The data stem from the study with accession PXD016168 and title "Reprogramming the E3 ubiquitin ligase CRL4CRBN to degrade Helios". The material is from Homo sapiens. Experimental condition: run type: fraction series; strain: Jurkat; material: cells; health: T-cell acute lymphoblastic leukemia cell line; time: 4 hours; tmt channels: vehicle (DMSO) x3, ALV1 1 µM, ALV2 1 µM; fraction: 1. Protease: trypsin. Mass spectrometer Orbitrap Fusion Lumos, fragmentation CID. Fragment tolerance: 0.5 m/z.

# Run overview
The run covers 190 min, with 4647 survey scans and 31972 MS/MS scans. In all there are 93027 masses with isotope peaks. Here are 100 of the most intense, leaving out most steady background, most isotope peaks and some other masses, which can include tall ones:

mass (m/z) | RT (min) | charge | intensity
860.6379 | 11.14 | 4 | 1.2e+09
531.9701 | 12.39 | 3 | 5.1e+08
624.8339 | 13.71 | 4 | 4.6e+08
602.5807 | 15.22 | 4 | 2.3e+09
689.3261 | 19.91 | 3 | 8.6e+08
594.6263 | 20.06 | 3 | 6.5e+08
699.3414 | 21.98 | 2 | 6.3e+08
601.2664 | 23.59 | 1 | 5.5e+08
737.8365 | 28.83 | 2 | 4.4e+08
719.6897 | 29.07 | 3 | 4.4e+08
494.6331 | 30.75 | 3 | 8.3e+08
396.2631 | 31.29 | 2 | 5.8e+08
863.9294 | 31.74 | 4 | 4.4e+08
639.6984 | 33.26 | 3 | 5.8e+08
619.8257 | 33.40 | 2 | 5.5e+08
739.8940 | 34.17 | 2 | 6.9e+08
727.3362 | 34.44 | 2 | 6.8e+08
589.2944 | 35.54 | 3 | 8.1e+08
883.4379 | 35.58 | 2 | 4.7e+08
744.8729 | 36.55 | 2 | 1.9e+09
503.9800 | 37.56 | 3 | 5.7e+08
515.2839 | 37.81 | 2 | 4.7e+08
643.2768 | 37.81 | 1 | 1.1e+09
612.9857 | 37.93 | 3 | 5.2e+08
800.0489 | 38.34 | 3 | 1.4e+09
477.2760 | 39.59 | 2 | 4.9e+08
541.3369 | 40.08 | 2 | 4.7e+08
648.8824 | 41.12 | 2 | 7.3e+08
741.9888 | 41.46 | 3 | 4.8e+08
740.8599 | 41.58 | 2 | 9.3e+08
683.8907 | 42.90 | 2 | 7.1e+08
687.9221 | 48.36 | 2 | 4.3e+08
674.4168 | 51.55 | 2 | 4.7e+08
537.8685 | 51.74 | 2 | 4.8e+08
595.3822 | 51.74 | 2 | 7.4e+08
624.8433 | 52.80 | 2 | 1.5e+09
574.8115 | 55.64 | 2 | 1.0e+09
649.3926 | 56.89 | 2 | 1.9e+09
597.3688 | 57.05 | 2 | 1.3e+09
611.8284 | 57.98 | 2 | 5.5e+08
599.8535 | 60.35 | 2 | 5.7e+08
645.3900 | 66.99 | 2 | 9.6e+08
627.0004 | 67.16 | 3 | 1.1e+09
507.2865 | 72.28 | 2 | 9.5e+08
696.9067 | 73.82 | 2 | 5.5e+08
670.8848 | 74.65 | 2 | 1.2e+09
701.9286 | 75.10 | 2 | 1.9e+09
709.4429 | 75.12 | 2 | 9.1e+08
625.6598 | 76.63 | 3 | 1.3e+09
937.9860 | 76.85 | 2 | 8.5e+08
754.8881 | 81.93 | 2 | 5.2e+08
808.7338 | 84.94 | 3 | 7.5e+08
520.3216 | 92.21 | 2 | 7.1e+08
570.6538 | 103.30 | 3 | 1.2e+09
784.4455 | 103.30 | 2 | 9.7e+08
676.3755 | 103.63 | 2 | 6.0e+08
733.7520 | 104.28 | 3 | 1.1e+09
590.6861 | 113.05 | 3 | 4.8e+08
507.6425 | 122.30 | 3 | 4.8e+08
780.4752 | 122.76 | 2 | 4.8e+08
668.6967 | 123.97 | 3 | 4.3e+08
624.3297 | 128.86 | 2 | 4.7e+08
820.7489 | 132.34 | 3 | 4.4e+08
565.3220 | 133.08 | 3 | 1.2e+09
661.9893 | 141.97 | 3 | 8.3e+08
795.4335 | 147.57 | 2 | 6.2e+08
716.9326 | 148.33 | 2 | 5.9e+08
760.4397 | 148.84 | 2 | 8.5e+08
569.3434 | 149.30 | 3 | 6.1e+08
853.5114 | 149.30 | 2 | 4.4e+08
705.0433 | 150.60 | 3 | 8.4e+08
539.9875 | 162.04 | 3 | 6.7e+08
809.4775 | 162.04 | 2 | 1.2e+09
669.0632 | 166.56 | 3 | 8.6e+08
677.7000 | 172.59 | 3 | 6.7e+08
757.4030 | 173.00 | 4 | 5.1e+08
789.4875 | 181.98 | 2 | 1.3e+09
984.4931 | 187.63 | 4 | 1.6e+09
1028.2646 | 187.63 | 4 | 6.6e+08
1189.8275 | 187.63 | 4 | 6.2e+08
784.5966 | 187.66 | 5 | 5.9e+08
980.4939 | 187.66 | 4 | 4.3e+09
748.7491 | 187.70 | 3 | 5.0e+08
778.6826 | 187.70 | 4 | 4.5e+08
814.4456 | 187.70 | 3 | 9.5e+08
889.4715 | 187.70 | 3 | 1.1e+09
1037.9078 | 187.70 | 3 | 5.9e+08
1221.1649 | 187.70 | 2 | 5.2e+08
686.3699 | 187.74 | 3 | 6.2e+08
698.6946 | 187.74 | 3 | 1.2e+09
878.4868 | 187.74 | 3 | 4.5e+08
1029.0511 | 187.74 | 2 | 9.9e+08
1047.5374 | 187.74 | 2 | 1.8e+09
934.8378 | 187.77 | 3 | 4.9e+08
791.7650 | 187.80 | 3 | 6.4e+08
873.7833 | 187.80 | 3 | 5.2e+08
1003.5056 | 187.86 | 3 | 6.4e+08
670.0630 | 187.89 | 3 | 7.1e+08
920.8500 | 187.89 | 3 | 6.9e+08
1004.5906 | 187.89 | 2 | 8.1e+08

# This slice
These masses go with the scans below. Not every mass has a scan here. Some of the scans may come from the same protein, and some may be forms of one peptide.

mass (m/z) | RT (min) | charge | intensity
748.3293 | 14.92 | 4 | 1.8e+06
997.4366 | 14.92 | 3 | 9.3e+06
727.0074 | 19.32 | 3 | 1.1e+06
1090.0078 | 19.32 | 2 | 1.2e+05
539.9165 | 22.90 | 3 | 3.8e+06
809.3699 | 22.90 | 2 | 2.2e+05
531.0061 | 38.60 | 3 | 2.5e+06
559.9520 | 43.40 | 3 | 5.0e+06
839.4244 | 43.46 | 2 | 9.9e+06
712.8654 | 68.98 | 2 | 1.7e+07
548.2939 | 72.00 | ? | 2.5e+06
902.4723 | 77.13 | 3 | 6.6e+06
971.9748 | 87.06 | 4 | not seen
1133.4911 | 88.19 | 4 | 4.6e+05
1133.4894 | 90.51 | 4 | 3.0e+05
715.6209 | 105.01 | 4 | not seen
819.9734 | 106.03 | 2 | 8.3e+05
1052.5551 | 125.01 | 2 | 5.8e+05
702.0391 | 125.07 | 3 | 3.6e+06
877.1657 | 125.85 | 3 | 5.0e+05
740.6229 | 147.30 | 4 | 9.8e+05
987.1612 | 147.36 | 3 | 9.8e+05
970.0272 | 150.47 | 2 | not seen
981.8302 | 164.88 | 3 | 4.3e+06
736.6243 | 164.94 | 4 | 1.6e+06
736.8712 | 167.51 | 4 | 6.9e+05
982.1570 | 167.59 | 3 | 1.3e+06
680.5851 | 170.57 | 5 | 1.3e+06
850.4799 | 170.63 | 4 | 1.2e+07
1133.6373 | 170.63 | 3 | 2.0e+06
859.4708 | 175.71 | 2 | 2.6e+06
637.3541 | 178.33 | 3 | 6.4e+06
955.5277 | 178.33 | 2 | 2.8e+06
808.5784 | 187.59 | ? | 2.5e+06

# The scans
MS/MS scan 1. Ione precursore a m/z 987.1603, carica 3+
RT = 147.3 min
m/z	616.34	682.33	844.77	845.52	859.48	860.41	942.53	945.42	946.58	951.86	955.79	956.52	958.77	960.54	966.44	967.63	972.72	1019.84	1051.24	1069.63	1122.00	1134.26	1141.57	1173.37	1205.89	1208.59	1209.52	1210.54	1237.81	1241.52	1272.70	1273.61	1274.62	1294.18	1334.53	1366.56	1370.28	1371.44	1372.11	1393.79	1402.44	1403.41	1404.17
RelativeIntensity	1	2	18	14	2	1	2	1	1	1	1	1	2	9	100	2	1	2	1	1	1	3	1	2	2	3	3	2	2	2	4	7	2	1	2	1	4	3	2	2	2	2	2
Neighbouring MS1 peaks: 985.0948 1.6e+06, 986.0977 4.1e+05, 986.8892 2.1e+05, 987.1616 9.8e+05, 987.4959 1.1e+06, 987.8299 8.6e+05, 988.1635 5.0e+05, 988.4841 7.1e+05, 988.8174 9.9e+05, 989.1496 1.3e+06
Plausible peptides:
* (tmt)-WAENEFSLRPIDSNTFEM(ox)NGK(tmt)	0.90
Protein: Transcription factor ETV6 (ETV6, P41212)
Fragment ions: 844.77 [b12^2]

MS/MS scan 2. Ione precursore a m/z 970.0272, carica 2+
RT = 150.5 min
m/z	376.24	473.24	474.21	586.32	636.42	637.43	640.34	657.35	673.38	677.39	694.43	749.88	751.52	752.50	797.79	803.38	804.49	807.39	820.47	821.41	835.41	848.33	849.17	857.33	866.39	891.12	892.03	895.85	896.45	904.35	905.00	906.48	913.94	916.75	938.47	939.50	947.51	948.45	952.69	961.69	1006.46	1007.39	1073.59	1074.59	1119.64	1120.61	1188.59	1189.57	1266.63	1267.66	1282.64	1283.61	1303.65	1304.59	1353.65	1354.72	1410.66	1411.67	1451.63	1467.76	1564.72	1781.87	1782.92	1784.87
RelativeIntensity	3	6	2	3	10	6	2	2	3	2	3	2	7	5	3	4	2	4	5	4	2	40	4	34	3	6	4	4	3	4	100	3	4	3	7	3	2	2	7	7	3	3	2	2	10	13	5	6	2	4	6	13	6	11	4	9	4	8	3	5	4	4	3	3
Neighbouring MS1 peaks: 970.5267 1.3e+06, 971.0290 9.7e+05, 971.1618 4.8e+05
Plausible peptides:
* (tmt)-NEISGTLEDDFLK(tmt)	0.99
Protein: Uncharacterized protein NKAPD1 (NKAPD1, Q6ZUT1)
Fragment ions: 376.24 [y1] | 473.24 [b2] | 474.21 [b2 13C] | 586.32 [b3] | 636.42 [y3] | 673.38 [b4] | 677.39 [y10^2] | 751.52 [y4] | 866.39 [y5] | 1073.59 [b8] | 1188.59 [b9] | 1266.63 [y9] | 1303.65 [b10] | 1353.65 [y10]

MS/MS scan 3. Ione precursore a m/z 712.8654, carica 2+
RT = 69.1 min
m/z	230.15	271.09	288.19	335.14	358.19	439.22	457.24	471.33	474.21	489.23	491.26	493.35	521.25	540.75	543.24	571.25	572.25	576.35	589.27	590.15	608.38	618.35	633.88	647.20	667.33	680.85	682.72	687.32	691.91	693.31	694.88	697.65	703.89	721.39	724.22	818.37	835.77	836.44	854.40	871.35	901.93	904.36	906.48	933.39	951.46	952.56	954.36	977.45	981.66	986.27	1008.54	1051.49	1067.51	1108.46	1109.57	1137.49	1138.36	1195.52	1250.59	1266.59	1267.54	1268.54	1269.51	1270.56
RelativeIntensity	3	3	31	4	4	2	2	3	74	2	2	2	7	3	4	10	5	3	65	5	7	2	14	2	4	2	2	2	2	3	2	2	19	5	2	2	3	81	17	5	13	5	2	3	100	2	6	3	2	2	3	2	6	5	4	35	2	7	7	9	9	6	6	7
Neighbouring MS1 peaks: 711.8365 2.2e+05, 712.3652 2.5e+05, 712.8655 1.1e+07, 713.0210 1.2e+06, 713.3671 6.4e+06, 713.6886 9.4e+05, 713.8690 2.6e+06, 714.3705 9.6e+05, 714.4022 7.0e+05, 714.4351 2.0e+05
Plausible peptides: no peptide assigned

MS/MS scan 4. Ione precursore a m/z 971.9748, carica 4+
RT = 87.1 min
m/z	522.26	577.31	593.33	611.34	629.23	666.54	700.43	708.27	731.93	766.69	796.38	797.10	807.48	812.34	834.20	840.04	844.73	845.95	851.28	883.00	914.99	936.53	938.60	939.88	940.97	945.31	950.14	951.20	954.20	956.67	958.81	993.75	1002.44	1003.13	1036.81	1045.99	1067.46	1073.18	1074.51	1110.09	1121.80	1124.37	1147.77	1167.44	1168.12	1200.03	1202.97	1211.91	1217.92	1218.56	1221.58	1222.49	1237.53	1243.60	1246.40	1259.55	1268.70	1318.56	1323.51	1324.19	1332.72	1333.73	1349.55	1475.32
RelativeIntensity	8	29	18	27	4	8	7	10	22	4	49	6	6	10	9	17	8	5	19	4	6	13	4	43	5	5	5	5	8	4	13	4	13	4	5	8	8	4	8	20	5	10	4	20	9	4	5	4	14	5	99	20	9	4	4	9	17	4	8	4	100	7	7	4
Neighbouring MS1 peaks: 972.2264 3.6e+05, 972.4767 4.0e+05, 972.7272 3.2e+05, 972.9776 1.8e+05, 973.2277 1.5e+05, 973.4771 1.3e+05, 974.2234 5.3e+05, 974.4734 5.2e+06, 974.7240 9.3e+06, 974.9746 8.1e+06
Plausible peptides:
* (tmt)-GSAAPSPTVRPPDEPPMSSGADTTQPGMEVDAPHLR	0.99
Protein: Zinc finger and BTB domain-containing protein 3 (ZBTB3, Q9H5J0)
Fragment ions: 522.26 [y4] | 577.31 [b10^2] | 593.33 [y5] | 611.34 [y11^2] | 700.43 [b6] | 708.27 [y6] | 731.93 [b13^2] | 796.38 [b14^2] | 807.48 [y7] | 834.20 [y15^2] | 936.53 [y8] | 1002.44 [b18^2] | 1045.99 [b19^2] | 1067.46 [y9] | 1074.51 [b20^2] | 1110.09 [b21^2] | 1124.37 [y10] | 1167.44 [b22^2] | 1217.92 [b23^2] | 1221.58 [y11] | 1222.49 [y11 13C] | 1259.55 [b24-H2O^2] | 1268.70 [b24^2] | 1332.72 [b25^2] | 1349.55 [y12] | 1475.32 [b28^2]

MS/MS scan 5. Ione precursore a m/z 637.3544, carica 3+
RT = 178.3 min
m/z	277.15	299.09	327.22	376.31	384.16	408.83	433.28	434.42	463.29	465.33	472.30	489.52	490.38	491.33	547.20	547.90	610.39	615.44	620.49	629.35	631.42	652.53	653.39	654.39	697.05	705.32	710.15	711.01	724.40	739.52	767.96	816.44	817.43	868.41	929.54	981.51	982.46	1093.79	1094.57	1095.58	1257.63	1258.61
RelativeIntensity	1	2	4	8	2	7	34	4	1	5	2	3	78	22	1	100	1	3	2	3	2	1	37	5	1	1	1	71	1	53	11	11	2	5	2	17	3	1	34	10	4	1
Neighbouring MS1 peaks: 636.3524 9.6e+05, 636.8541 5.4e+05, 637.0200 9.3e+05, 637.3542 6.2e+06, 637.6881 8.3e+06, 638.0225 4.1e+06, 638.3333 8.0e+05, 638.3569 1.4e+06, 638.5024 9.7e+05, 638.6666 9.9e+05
Plausible peptides:
* (tmt)-FVNDYILYYGGK(tmt)	0.99
Protein: Protein FRA10AC1 (FRA10AC1, Q70Z53)
Fragment ions: 327.22 [y4^2] | 376.31 [y1] | 408.83 [y5^2] | 433.28 [y2] | 434.42 [y2 13C] | 465.33 [y6^2] | 490.38 [y3] | 547.90 [b7^2] | 629.35 [b8^2] | 653.39 [y4] | 654.39 [y4 13C] | 711.01 [b9^2] | 739.52 [b10^2] | 816.44 [y5] | 817.43 [y5 13C] | 868.41 [b5] | 929.54 [y6] | 981.51 [b6] | 982.46 [b6 13C] | 1094.57 [b7] | 1095.58 [b7 13C] | 1257.63 [b8] | 1258.61 [b8 13C]

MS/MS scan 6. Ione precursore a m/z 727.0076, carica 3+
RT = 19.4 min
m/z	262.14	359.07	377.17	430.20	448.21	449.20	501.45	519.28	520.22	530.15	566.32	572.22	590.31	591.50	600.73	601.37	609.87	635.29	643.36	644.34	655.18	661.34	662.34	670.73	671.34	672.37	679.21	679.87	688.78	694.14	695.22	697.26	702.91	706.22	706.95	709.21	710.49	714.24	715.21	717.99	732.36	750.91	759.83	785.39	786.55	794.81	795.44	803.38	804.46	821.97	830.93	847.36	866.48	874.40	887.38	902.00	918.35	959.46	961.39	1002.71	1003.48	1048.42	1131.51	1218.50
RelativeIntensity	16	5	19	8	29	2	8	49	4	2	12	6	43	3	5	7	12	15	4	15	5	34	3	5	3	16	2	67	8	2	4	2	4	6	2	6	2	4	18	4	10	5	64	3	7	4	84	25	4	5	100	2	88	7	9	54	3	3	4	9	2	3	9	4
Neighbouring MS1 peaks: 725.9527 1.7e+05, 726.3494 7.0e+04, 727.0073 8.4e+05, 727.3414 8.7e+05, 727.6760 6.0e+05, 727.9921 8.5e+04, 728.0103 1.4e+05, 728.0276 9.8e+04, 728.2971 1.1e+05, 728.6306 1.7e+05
Plausible peptides:
* (tmt)-ADGGAASQDESSAAAAAAADSR	0.99
Protein: Isoform 6 of POU domain, class 2, transcription factor 1 (POU2F1, P14859-6)
Fragment ions: 262.14 [y2] | 359.07 [y3-H2O] | 377.17 [y3] | 430.20 [y4-H2O] | 448.21 [y4] | 449.20 [y4 13C] | 519.28 [y5] | 520.22 [y5 13C] | 566.32 [b10^2] | 572.22 [y6-H2O] | 590.31 [y6] | 591.50 [y6 13C] | 600.73 [b11-H2O^2] | 601.37 [b5] | 609.87 [b11^2] | 643.36 [y7-H2O] | 661.34 [y7] | 662.34 [y7 13C] | 672.37 [b6] | 679.87 [b13-H2O^2] | 688.78 [b13^2] | 715.21 [b14-H2O^2 or y8-NH3] | 732.36 [y8] | 750.91 [b15-H2O^2] | 759.83 [b15^2] | 785.39 [y9-H2O] | 795.44 [b16^2] | 803.38 [y9] | 804.46 [y9 13C] | 821.97 [b17-H2O^2] | 830.93 [b17^2] | 866.48 [b18^2] | 874.40 [y10] | 887.38 [b8] | 902.00 [b19^2] | 959.46 [b20^2] | 961.39 [y11] | 1048.42 [y12] | 1131.51 [b10] | 1218.50 [b11]

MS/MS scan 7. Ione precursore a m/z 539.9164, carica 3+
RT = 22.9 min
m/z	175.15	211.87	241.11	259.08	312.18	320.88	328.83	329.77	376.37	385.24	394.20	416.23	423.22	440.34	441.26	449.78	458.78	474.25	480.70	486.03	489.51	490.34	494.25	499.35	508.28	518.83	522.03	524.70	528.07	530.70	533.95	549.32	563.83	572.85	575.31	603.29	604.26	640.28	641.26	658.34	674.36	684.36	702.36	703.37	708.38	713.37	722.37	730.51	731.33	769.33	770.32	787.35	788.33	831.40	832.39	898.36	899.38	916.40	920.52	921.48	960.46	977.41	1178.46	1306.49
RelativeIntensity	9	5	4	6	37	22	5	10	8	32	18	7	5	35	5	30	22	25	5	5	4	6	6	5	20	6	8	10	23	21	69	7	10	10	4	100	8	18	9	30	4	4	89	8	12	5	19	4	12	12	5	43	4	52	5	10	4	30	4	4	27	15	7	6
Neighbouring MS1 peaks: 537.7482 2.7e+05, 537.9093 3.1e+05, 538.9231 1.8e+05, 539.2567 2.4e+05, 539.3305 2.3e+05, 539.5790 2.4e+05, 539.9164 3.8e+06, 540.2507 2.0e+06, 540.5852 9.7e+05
Plausible peptides:
* (tmt)-EDEVEEW(diox)QHR	0.90
Protein: Ezrin (EZR, P15311)
Fragment ions: 175.15 [y1] | 312.18 [y2] | 329.77 [y4^2] | 385.24 [y5-H2O^2] | 394.20 [y5^2] | 416.23 [b5^2] | 423.22 [y3-NH3] | 440.34 [y3] | 441.26 [y3 13C] | 449.78 [y6-H2O^2] | 458.78 [y6^2] | 474.25 [b2] | 480.70 [b6^2] | 499.35 [y7-H2O^2] | 508.28 [y7^2] | 533.95 [precursor-H2O^3] | 563.83 [y8-H2O^2] | 572.85 [y8^2] | 575.31 [a3] | 603.29 [b3] | 604.26 [b3 13C] | 640.28 [y4-H2O] | 658.34 [y4] | 674.36 [a4] | 684.36 [b4-H2O] | 702.36 [b4] | 703.37 [b4 13C] | 713.37 [b9-H2O^2] | 722.37 [b9^2] | 769.33 [y5-H2O] | 787.35 [y5] | 788.33 [y5 13C] | 831.40 [b5] | 832.39 [b5 13C] | 898.36 [y6-H2O] | 916.40 [y6] | 960.46 [b6] | 1178.46 [b7] | 1306.49 [b8]

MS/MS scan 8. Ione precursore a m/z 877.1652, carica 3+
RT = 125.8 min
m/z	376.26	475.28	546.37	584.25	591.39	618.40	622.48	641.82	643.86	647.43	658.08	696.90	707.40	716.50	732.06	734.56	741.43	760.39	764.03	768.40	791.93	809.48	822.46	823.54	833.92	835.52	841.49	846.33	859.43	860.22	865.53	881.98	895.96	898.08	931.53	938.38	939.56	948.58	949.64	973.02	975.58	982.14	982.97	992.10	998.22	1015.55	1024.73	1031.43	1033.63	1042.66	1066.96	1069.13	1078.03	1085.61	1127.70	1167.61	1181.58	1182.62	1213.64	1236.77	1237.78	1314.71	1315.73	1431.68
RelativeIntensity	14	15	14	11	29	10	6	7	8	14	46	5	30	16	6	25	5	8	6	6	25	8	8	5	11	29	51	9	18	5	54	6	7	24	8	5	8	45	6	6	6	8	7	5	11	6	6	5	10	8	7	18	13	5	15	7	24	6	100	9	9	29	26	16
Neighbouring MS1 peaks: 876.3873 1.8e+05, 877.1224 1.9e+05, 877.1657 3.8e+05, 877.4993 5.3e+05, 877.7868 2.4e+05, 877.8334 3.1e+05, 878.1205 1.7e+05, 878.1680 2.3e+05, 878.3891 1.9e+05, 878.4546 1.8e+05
Plausible peptides:
* (tmt)-K(tmt)NESSYFPGNVLTSTAVK(tmt)	0.99
Protein: RecQ-like DNA helicase BLM (BLM, P54132)
Fragment ions: 376.26 [y1] | 475.28 [y2] | 546.37 [y3] | 584.25 [b6^2] | 647.43 [y4] | 658.08 [b7^2] | 716.50 [y5-H2O] | 732.06 [y12^2] | 734.56 [y5] | 791.93 [b10^2] | 835.52 [y6] | 841.49 [b11^2] | 898.08 [b12^2] | 931.53 [y7-NH3] | 939.56 [b13-H2O^2] | 948.58 [y7] | 949.64 [y7 13C] | 992.10 [b14^2] | 1033.63 [b15-H2O^2] | 1042.66 [b15^2] | 1069.13 [b16-H2O^2] | 1078.03 [b16^2] | 1127.70 [b17^2] | 1167.61 [b6] | 1314.71 [b7]

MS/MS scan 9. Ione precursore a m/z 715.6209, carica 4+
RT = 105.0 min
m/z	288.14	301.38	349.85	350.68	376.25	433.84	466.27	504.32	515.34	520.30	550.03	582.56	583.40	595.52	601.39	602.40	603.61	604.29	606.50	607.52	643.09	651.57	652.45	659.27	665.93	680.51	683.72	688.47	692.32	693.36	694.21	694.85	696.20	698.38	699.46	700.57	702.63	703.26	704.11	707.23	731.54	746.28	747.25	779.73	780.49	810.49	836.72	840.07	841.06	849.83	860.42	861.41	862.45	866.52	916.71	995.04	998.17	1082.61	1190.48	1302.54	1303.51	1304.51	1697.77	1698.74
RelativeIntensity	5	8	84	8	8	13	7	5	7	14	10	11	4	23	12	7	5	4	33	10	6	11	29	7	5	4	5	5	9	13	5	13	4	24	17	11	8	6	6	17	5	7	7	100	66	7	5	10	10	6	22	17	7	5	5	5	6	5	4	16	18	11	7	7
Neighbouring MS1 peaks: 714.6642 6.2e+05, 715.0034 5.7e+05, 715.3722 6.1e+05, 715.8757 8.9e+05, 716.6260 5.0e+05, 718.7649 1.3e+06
Plausible peptides:
* (tmt)-GDQESPDAC(cam)LPPTVPEAPAPPQK(tmt)	0.90
Protein: Mediator of DNA damage checkpoint protein 1 (MDC1, Q14676)
Fragment ions: 301.38 [y3^2] | 349.85 [y4^2] | 376.25 [y1] | 433.84 [y6^2] | 504.32 [y2] | 582.56 [y9^2] | 595.52 [b9^2] | 601.39 [y3] | 659.27 [b4] | 680.51 [y4-H2O] | 698.38 [y4] | 746.28 [b5] | 779.73 [y13^2] | 840.07 [b14-H2O^2] | 866.52 [y6] | 1302.54 [b10]

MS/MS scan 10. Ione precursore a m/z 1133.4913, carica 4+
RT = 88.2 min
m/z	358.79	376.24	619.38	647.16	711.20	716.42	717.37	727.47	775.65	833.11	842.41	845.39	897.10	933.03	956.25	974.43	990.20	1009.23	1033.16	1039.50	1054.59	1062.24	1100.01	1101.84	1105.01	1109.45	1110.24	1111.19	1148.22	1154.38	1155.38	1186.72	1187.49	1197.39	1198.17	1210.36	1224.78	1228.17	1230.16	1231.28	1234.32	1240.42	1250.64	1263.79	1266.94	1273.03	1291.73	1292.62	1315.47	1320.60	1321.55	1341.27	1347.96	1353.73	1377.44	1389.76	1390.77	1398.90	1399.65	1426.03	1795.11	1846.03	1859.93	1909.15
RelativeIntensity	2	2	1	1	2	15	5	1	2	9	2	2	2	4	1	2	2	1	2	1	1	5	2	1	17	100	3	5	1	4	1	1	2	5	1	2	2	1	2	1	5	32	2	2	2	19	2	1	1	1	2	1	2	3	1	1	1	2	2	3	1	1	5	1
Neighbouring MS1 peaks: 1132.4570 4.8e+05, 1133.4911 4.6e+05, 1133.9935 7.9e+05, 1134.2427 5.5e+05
Plausible peptides:
* (tmt)-LLRDDEAHLQEDQGEEEC(cam)FHDC(cam)SAS(ph)FEEEPGADK(tmt)	0.55
* (tmt)-LLRDDEAHLQEDQGEEEC(cam)FHDC(cam)S(ph)ASFEEEPGADK(tmt)	0.35
Protein: Tetratricopeptide repeat protein 1 (TTC1, Q99614)
Fragment ions, assuming the first: 716.42 [y5] | 717.37 [y5 13C] | 775.65 [b11^2] | 833.11 [b12^2] | 845.39 [y6] | 933.03 [b21^3] | 1109.45 [precursor-H3PO4^4] | 1273.03 [b19^2]

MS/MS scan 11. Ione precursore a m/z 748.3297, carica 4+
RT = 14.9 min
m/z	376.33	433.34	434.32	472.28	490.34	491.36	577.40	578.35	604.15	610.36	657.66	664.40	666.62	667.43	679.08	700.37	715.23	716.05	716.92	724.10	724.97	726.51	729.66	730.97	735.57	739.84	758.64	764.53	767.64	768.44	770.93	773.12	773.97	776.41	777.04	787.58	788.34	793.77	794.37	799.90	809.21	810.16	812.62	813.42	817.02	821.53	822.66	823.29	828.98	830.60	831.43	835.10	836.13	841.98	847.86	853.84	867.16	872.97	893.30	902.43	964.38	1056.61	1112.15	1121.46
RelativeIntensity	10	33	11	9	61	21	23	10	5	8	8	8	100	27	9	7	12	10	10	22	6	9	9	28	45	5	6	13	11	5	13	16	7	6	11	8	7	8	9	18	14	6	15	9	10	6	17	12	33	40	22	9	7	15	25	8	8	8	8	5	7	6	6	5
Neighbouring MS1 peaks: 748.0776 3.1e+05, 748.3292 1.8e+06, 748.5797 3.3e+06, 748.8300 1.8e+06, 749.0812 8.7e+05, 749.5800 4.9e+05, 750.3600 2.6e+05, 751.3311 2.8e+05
Plausible peptides:
* (tmt)-GGGAGGNSDSDNLDSTDC(cam)NSESSSGGK(tmt)	0.99
Protein: Ankyrin repeat and KH domain-containing protein 1 (ANKHD1, Q8IWZ3)
Fragment ions: 376.33 [y1] | 433.34 [y2] | 434.32 [y2 13C] | 472.28 [b4] | 490.34 [y3] | 491.36 [y3 13C] | 577.40 [y4] | 578.35 [y4 13C] | 664.40 [y5] | 666.62 [b13^2] | 679.08 [y11^2] | 700.37 [b7] | 724.10 [b14^2] | 767.64 [b15^2] | 773.12 [y13^2] | 787.58 [b8] | 821.53 [y14-H2O^2] | 830.60 [y14^2] | 902.43 [b9]

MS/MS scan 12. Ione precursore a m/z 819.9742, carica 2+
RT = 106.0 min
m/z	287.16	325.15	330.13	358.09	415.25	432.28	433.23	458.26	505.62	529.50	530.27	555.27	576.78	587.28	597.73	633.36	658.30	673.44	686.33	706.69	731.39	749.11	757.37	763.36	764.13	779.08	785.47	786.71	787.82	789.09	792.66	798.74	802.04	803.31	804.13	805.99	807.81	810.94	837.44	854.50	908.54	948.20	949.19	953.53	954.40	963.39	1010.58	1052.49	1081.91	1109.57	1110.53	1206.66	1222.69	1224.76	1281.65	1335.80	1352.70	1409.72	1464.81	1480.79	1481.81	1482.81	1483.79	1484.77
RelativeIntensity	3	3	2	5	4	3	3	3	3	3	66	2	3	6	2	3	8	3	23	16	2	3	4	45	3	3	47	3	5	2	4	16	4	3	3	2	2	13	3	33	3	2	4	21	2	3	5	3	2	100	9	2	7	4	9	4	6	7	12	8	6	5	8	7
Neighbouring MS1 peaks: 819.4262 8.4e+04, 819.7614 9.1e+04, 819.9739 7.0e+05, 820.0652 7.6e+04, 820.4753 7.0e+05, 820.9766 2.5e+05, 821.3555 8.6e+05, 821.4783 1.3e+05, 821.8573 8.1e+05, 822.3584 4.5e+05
Plausible peptides: no reliable match

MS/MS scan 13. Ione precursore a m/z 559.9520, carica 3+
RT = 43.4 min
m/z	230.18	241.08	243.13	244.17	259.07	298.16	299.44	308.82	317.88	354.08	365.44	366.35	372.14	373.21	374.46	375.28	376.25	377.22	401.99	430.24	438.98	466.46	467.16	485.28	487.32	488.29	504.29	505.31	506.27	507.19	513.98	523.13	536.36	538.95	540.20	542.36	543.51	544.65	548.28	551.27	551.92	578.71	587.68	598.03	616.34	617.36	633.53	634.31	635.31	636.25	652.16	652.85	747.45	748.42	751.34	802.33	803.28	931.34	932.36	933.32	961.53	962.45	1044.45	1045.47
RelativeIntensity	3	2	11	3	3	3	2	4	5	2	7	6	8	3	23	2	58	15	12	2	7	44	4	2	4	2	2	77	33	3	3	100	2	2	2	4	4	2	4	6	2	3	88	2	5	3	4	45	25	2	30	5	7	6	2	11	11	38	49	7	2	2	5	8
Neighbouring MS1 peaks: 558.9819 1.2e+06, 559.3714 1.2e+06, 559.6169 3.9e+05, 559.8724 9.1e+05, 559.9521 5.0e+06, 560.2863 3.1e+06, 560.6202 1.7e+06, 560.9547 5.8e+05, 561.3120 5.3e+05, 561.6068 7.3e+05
Plausible peptides:
* (tmt)-EC(cam)DPAELEEK(tmt)	0.99
Protein: Mediator of DNA damage checkpoint protein 1 (MDC1, Q14676)
Fragment ions: 374.46 [y4^2] | 376.25 [y1] | 377.22 [y1 13C] | 401.99 [b5^2] | 466.46 [b6^2] | 487.32 [y2-H2O] | 505.31 [y2] | 506.27 [y2 13C] | 523.13 [y7^2 or b7^2] | 587.68 [b8^2] | 634.31 [y3] | 635.31 [y3 13C] | 652.16 [b9^2] | 747.45 [y4] | 802.33 [b5] | 931.34 [b6] | 1044.45 [b7]

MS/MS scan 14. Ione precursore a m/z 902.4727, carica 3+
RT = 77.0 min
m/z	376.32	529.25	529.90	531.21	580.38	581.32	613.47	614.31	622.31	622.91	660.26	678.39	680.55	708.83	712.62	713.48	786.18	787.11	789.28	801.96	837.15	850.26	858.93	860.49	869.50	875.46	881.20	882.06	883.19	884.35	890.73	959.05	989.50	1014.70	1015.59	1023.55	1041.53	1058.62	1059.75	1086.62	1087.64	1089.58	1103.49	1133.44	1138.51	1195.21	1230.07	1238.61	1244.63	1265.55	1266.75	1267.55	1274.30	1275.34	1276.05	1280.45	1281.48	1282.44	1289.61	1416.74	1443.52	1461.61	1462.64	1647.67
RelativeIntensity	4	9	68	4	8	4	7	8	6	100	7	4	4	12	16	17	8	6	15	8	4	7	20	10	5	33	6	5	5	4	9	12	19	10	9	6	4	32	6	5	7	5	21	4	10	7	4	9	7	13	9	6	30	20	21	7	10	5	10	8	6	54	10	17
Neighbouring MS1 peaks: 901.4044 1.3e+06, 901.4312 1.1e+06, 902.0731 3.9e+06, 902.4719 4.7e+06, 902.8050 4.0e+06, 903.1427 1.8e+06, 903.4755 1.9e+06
Plausible peptides:
* (tmt)-SLTEEAENWGDGEPNNK(tmt)K(tmt)	0.99
Protein: L-selectin (SELL, P14151)
Fragment ions: 376.32 [y1] | 529.90 [y5^2] | 531.21 [b3] | 622.91 [y7^2] | 660.26 [b4] | 680.55 [y8^2] | 708.83 [y9^2] | 789.28 [b5] | 801.96 [y10^2] | 858.93 [y11^2] | 860.49 [b6] | 959.05 [y13^2] | 989.50 [b7] | 1014.70 [y14-H2O^2] | 1023.55 [y14^2] | 1041.53 [y5-NH3] | 1058.62 [y5] | 1059.75 [y5 13C] | 1103.49 [b8] | 1138.51 [y16^2] | 1195.21 [y17^2] | 1244.63 [y7] | 1289.61 [b9] | 1416.74 [y9] | 1443.52 [b11-H2O] | 1461.61 [b11] | 1462.64 [b11 13C] | 1647.67 [b13]

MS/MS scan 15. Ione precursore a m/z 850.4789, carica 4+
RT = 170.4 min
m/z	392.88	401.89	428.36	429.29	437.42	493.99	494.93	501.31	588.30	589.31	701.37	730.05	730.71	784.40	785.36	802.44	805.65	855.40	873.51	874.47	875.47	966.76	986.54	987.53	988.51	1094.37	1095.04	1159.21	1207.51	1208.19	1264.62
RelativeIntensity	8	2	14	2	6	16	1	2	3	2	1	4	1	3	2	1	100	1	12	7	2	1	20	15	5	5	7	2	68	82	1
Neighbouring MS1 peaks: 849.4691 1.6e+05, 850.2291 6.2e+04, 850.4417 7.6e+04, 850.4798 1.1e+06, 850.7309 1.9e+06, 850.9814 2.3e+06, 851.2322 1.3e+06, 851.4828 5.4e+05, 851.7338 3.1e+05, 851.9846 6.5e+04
Plausible peptides:
* (tmt)-AAESLTAIPEPASPQLLETPIHASQIQK(tmt)	0.90
Protein: Mediator of DNA damage checkpoint protein 1 (MDC1, Q14676)
Fragment ions: 428.36 [b7-H2O^2] | 437.42 [b7^2] | 493.99 [b8^2] | 501.31 [b3] | 588.30 [b4] | 589.31 [b4 13C] | 701.37 [b5] | 730.05 [y18^3] | 784.40 [b6-H2O] | 802.44 [b6] | 873.51 [b7] | 874.47 [b7 13C] | 986.54 [b8] | 987.53 [b8 13C] | 1094.37 [y18^2] | 1207.51 [y20^2]

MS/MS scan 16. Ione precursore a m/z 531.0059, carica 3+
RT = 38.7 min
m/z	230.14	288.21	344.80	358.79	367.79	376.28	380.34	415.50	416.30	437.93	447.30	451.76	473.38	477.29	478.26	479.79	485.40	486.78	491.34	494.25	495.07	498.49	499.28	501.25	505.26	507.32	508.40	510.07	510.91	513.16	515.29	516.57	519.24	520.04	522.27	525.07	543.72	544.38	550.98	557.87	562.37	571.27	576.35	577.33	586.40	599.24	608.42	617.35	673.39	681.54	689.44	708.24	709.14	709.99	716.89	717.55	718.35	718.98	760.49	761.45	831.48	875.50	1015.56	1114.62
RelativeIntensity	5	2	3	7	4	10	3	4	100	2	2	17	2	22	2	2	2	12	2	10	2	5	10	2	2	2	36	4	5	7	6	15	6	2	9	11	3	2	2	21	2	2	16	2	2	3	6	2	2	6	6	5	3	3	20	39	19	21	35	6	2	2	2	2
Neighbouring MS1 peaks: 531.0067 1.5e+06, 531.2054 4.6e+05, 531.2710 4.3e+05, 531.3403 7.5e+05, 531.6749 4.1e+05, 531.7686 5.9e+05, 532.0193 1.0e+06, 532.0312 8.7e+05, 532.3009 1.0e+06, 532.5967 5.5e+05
Plausible peptides:
* (tmt)-K(tmt)EDALVTK(tmt)	0.99
Protein: rRNA 2'-O-methyltransferase fibrillarin (FBL, P22087)
Fragment ions: 358.79 [b2^2] | 376.28 [y1] | 416.30 [b3^2] | 451.76 [b4^2] | 477.29 [y2] | 478.26 [y2 13C] | 494.25 [y7-NH3^2 or y7-H2O^2] | 499.28 [b5-H2O^2] | 508.40 [b5^2] | 525.07 [precursor-H2O^3] | 557.87 [b6^2] | 576.35 [y3] | 577.33 [y3 13C] | 608.42 [b7^2] | 689.44 [y4] | 760.49 [y5] | 761.45 [y5 13C] | 831.48 [b3] | 875.50 [y6] | 1015.56 [b5] | 1114.62 [b6]

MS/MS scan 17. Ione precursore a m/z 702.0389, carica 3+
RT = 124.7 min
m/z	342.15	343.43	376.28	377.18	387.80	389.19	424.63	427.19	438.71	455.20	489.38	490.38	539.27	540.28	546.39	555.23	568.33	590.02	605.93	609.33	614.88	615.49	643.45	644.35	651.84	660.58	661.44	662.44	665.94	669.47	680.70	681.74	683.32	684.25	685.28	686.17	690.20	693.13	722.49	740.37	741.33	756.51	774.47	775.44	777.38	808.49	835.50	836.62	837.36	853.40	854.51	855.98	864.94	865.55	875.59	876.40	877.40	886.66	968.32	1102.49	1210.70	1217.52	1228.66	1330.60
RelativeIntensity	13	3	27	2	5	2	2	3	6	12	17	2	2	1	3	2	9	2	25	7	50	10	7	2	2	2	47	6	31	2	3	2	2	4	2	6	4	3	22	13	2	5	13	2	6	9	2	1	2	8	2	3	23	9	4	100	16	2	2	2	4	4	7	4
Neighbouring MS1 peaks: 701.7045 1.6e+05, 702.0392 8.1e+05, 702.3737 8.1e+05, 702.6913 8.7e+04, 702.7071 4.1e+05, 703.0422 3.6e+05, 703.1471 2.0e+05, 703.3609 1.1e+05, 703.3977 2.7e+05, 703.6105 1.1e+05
Plausible peptides:
* (tmt)-SENC(cam)GVPEDLLN(deam)GLK(tmt)	0.98
Protein: Tetratricopeptide repeat protein 1 (TTC1, Q99614)
Fragment ions: 376.28 [y1] | 377.18 [y1 13C] | 387.80 [y5^2] | 489.38 [y2] | 490.38 [y2 13C] | 546.39 [y3] | 605.93 [y9-H2O^2] | 609.33 [b9^2] | 614.88 [y9^2] | 643.45 [y4-H2O] | 644.35 [y4-H2O 13C] | 661.44 [y4] | 662.44 [y4 13C] | 665.94 [b10^2] | 693.13 [y11^2] | 722.49 [b11^2] | 756.51 [y5-H2O] | 774.47 [y5] | 775.44 [y5 13C] | 777.38 [b5] | 808.49 [b13^2] | 855.98 [b14-H2O^2] | 864.94 [b14^2] | 876.40 [b6] | 877.40 [b6 13C] | 1102.49 [b8] | 1210.70 [y9-H2O] | 1217.52 [b9] | 1228.66 [y9] | 1330.60 [b10]

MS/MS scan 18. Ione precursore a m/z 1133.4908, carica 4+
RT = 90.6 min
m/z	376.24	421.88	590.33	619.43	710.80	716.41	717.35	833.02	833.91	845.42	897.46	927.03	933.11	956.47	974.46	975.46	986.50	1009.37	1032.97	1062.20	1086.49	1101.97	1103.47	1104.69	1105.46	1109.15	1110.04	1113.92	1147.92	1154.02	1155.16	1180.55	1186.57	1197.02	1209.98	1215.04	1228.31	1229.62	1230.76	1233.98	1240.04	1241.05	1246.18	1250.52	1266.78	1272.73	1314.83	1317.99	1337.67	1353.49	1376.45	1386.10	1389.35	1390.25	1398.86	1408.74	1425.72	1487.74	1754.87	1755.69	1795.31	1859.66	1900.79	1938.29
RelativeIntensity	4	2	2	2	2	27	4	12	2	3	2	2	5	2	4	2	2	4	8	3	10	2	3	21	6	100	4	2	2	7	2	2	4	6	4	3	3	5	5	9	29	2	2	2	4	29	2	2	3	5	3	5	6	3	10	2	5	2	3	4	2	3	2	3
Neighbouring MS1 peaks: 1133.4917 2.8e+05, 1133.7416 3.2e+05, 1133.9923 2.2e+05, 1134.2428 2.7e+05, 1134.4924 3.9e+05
Plausible peptides:
* (tmt)-LLRDDEAHLQEDQGEEEC(cam)FHDC(cam)S(ph)ASFEEEPGADK(tmt)	0.75
* (tmt)-LLRDDEAHLQEDQGEEEC(cam)FHDC(cam)SAS(ph)FEEEPGADK(tmt)	0.15
Protein: Tetratricopeptide repeat protein 1 (TTC1, Q99614)
Fragment ions, assuming the first: 376.24 [y1] | 421.88 [b5^2] | 619.43 [y4] | 716.41 [y5] | 717.35 [y5 13C] | 833.02 [b12^2] | 845.42 [y6] | 974.46 [y7] | 975.46 [y7 13C] | 1086.49 [y8-NH3] | 1103.47 [y8] | 1109.15 [precursor-H3PO4^4] | 1147.92 [y17^2] | 1240.04 [b29-H3PO4^3] | 1250.52 [y9] | 1272.73 [b19^2 or b29^3] | 1337.67 [y10] | 1398.86 [b21^2] | 1408.74 [y11] | 1859.66 [b29-H3PO4^2]

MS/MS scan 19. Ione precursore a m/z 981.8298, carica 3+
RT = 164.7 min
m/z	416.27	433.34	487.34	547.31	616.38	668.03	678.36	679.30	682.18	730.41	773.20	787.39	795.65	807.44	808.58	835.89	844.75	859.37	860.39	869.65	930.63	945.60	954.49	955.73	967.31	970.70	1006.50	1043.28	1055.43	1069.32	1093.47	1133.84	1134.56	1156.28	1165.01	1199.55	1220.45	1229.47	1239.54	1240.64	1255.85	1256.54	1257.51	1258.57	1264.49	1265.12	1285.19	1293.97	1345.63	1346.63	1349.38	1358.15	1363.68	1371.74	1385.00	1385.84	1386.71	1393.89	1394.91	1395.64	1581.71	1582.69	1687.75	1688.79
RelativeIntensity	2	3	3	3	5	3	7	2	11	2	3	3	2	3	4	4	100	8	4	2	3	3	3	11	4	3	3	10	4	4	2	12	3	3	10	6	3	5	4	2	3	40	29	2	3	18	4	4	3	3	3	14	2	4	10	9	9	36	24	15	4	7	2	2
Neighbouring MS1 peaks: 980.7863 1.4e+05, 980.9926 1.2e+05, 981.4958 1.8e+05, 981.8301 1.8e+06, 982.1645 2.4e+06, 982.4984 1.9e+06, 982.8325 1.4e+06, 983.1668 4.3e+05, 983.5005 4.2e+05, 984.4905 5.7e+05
Plausible peptides:
* (tmt)-WAENEFSLRPIDSNTFEMNGK(tmt)	0.99
Protein: Transcription factor ETV6 (ETV6, P41212)
Fragment ions: 433.34 [y2] | 487.34 [b2] | 547.31 [y3] | 616.38 [b3] | 678.36 [y4] | 679.30 [y4 13C] | 682.18 [b9^2] | 807.44 [y5] | 844.75 [b12^2] | 859.37 [b5] | 869.65 [y13^2] | 954.49 [y6] | 1006.50 [b6] | 1043.28 [y16^2] | 1055.43 [y7] | 1093.47 [b7] | 1133.84 [b17^2] | 1165.01 [y18^2] | 1239.54 [y9-NH3] | 1240.64 [y9-NH3 13C] | 1256.54 [y9] | 1257.51 [y9 13C] | 1264.49 [y20^2] | 1345.63 [b9-NH3] | 1346.63 [b9-NH3 13C] | 1371.74 [y10] | 1581.71 [y12] | 1687.75 [b12] | 1688.79 [b12 13C]

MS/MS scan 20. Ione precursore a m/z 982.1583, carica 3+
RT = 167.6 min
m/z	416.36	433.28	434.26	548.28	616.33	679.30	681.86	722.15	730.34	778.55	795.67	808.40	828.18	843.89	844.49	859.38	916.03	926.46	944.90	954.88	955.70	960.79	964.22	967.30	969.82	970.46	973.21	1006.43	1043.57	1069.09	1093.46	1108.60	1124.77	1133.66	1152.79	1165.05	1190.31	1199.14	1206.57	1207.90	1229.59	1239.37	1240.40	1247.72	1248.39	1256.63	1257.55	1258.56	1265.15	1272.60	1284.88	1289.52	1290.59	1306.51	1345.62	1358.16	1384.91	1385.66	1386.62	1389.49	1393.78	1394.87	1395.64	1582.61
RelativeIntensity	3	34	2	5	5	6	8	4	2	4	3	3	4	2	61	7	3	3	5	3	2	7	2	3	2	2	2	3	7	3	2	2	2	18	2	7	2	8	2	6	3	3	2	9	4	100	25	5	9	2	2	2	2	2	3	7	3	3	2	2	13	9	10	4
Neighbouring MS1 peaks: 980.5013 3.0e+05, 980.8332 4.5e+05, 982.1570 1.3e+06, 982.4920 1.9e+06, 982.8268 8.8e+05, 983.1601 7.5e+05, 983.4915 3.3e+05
Against scan 19, this peptide measures about 0.99 Da heavier. Recurring here: scan 19's b6, b7, b9^2, b12^2, b17^2, y2, y16^2 and y18^2.
Plausible peptides:
* (tmt)-WAENEFSLRPIDSNTFEMN(deam)GK(tmt)	0.99
Protein: Transcription factor ETV6 (ETV6, P41212)
Fragment ions: 433.28 [y2] | 434.26 [y2 13C] | 548.28 [y3] | 616.33 [b3] | 679.30 [y4] | 681.86 [b9^2] | 808.40 [y5] | 844.49 [b12^2] | 859.38 [b5] | 926.46 [y14^2] | 944.90 [b14^2] | 1006.43 [b6] | 1043.57 [y16^2] | 1069.09 [b16^2] | 1093.46 [b7] | 1133.66 [b17^2] | 1165.05 [y18^2] | 1199.14 [b18^2] | 1206.57 [b8] | 1229.59 [y19^2] | 1247.72 [b19-H2O^2] | 1256.63 [b19^2] | 1257.55 [y9] | 1258.56 [y9 13C] | 1265.15 [y20^2] | 1345.62 [b9-NH3]

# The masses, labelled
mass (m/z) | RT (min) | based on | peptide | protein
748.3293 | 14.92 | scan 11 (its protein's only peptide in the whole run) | (tmt)-GGGAGGNSDSDNLDSTDC(cam)NSESSSGGK(tmt) | ANKHD1 (rests on one peptide)
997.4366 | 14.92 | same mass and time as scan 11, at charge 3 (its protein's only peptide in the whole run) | (tmt)-GGGAGGNSDSDNLDSTDC(cam)NSESSSGGK(tmt) | ANKHD1 (rests on one peptide)
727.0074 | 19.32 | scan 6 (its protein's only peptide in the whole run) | (tmt)-ADGGAASQDESSAAAAAAADSR | POU2F1 (rests on one peptide)
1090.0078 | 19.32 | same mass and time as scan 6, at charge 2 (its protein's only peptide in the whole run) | (tmt)-ADGGAASQDESSAAAAAAADSR | POU2F1 (rests on one peptide)
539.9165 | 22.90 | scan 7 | (tmt)-EDEVEEW(diox)QHR | EZR
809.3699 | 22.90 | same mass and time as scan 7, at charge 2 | (tmt)-EDEVEEW(diox)QHR | EZR
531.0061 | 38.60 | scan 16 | (tmt)-K(tmt)EDALVTK(tmt) | FBL
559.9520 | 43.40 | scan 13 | (tmt)-EC(cam)DPAELEEK(tmt) | MDC1
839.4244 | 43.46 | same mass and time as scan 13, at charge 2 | (tmt)-EC(cam)DPAELEEK(tmt) | MDC1
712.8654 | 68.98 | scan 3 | unknown | -
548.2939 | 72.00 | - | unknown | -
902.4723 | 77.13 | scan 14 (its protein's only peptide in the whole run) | (tmt)-SLTEEAENWGDGEPNNK(tmt)K(tmt) | SELL (rests on one peptide)
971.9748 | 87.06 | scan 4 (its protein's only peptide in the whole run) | (tmt)-GSAAPSPTVRPPDEPPMSSGADTTQPGMEVDAPHLR | ZBTB3 (rests on one peptide)
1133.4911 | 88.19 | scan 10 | (tmt)-LLRDDEAHLQEDQGEEEC(cam)FHDC(cam)SAS(ph)FEEEPGADK(tmt) (site uncertain) | TTC1
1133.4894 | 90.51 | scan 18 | (tmt)-LLRDDEAHLQEDQGEEEC(cam)FHDC(cam)S(ph)ASFEEEPGADK(tmt) (site uncertain) | TTC1
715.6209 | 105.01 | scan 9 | (tmt)-GDQESPDAC(cam)LPPTVPEAPAPPQK(tmt) | MDC1
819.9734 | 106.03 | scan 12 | unknown | -
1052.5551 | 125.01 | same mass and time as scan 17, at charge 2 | (tmt)-SENC(cam)GVPEDLLN(deam)GLK(tmt) | TTC1
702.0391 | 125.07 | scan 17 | (tmt)-SENC(cam)GVPEDLLN(deam)GLK(tmt) | TTC1
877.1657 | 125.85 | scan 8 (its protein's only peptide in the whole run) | (tmt)-K(tmt)NESSYFPGNVLTSTAVK(tmt) | BLM (rests on one peptide)
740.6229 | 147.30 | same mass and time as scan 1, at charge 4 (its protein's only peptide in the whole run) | (tmt)-WAENEFSLRPIDSNTFEM(ox)NGK(tmt) | ETV6 (rests on one peptide)
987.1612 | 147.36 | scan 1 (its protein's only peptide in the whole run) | (tmt)-WAENEFSLRPIDSNTFEM(ox)NGK(tmt) | ETV6 (rests on one peptide)
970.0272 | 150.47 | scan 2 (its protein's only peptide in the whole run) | (tmt)-NEISGTLEDDFLK(tmt) | NKAPD1 (rests on one peptide)
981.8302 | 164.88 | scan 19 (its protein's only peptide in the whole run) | (tmt)-WAENEFSLRPIDSNTFEMNGK(tmt) | ETV6 (rests on one peptide)
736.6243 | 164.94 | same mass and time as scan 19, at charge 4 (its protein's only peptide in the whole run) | (tmt)-WAENEFSLRPIDSNTFEMNGK(tmt) | ETV6 (rests on one peptide)
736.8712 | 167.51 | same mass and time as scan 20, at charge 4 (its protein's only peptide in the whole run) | (tmt)-WAENEFSLRPIDSNTFEMN(deam)GK(tmt) | ETV6 (rests on one peptide)
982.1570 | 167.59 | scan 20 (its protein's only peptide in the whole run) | (tmt)-WAENEFSLRPIDSNTFEMN(deam)GK(tmt) | ETV6 (rests on one peptide)
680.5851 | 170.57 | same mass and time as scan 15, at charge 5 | (tmt)-AAESLTAIPEPASPQLLETPIHASQIQK(tmt) | MDC1
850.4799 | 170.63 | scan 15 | (tmt)-AAESLTAIPEPASPQLLETPIHASQIQK(tmt) | MDC1
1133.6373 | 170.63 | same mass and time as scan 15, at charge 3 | (tmt)-AAESLTAIPEPASPQLLETPIHASQIQK(tmt) | MDC1
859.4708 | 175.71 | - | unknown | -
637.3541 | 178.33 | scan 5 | (tmt)-FVNDYILYYGGK(tmt) | FRA10AC1
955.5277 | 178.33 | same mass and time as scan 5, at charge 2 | (tmt)-FVNDYILYYGGK(tmt) | FRA10AC1
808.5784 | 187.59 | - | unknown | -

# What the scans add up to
- Scans 9, 13 and 15: 3 peptides of Mediator of DNA damage checkpoint protein 1 (MDC1, Q14676). These scans cover residues 927-936, 1029-1051 and 1763-1790 of its 2089 residues.
- Scans 10, 17 and 18: 2 peptides of Tetratricopeptide repeat protein 1 (TTC1, Q99614). These scans cover residues 5-19 and 45-78 of its 292 residues.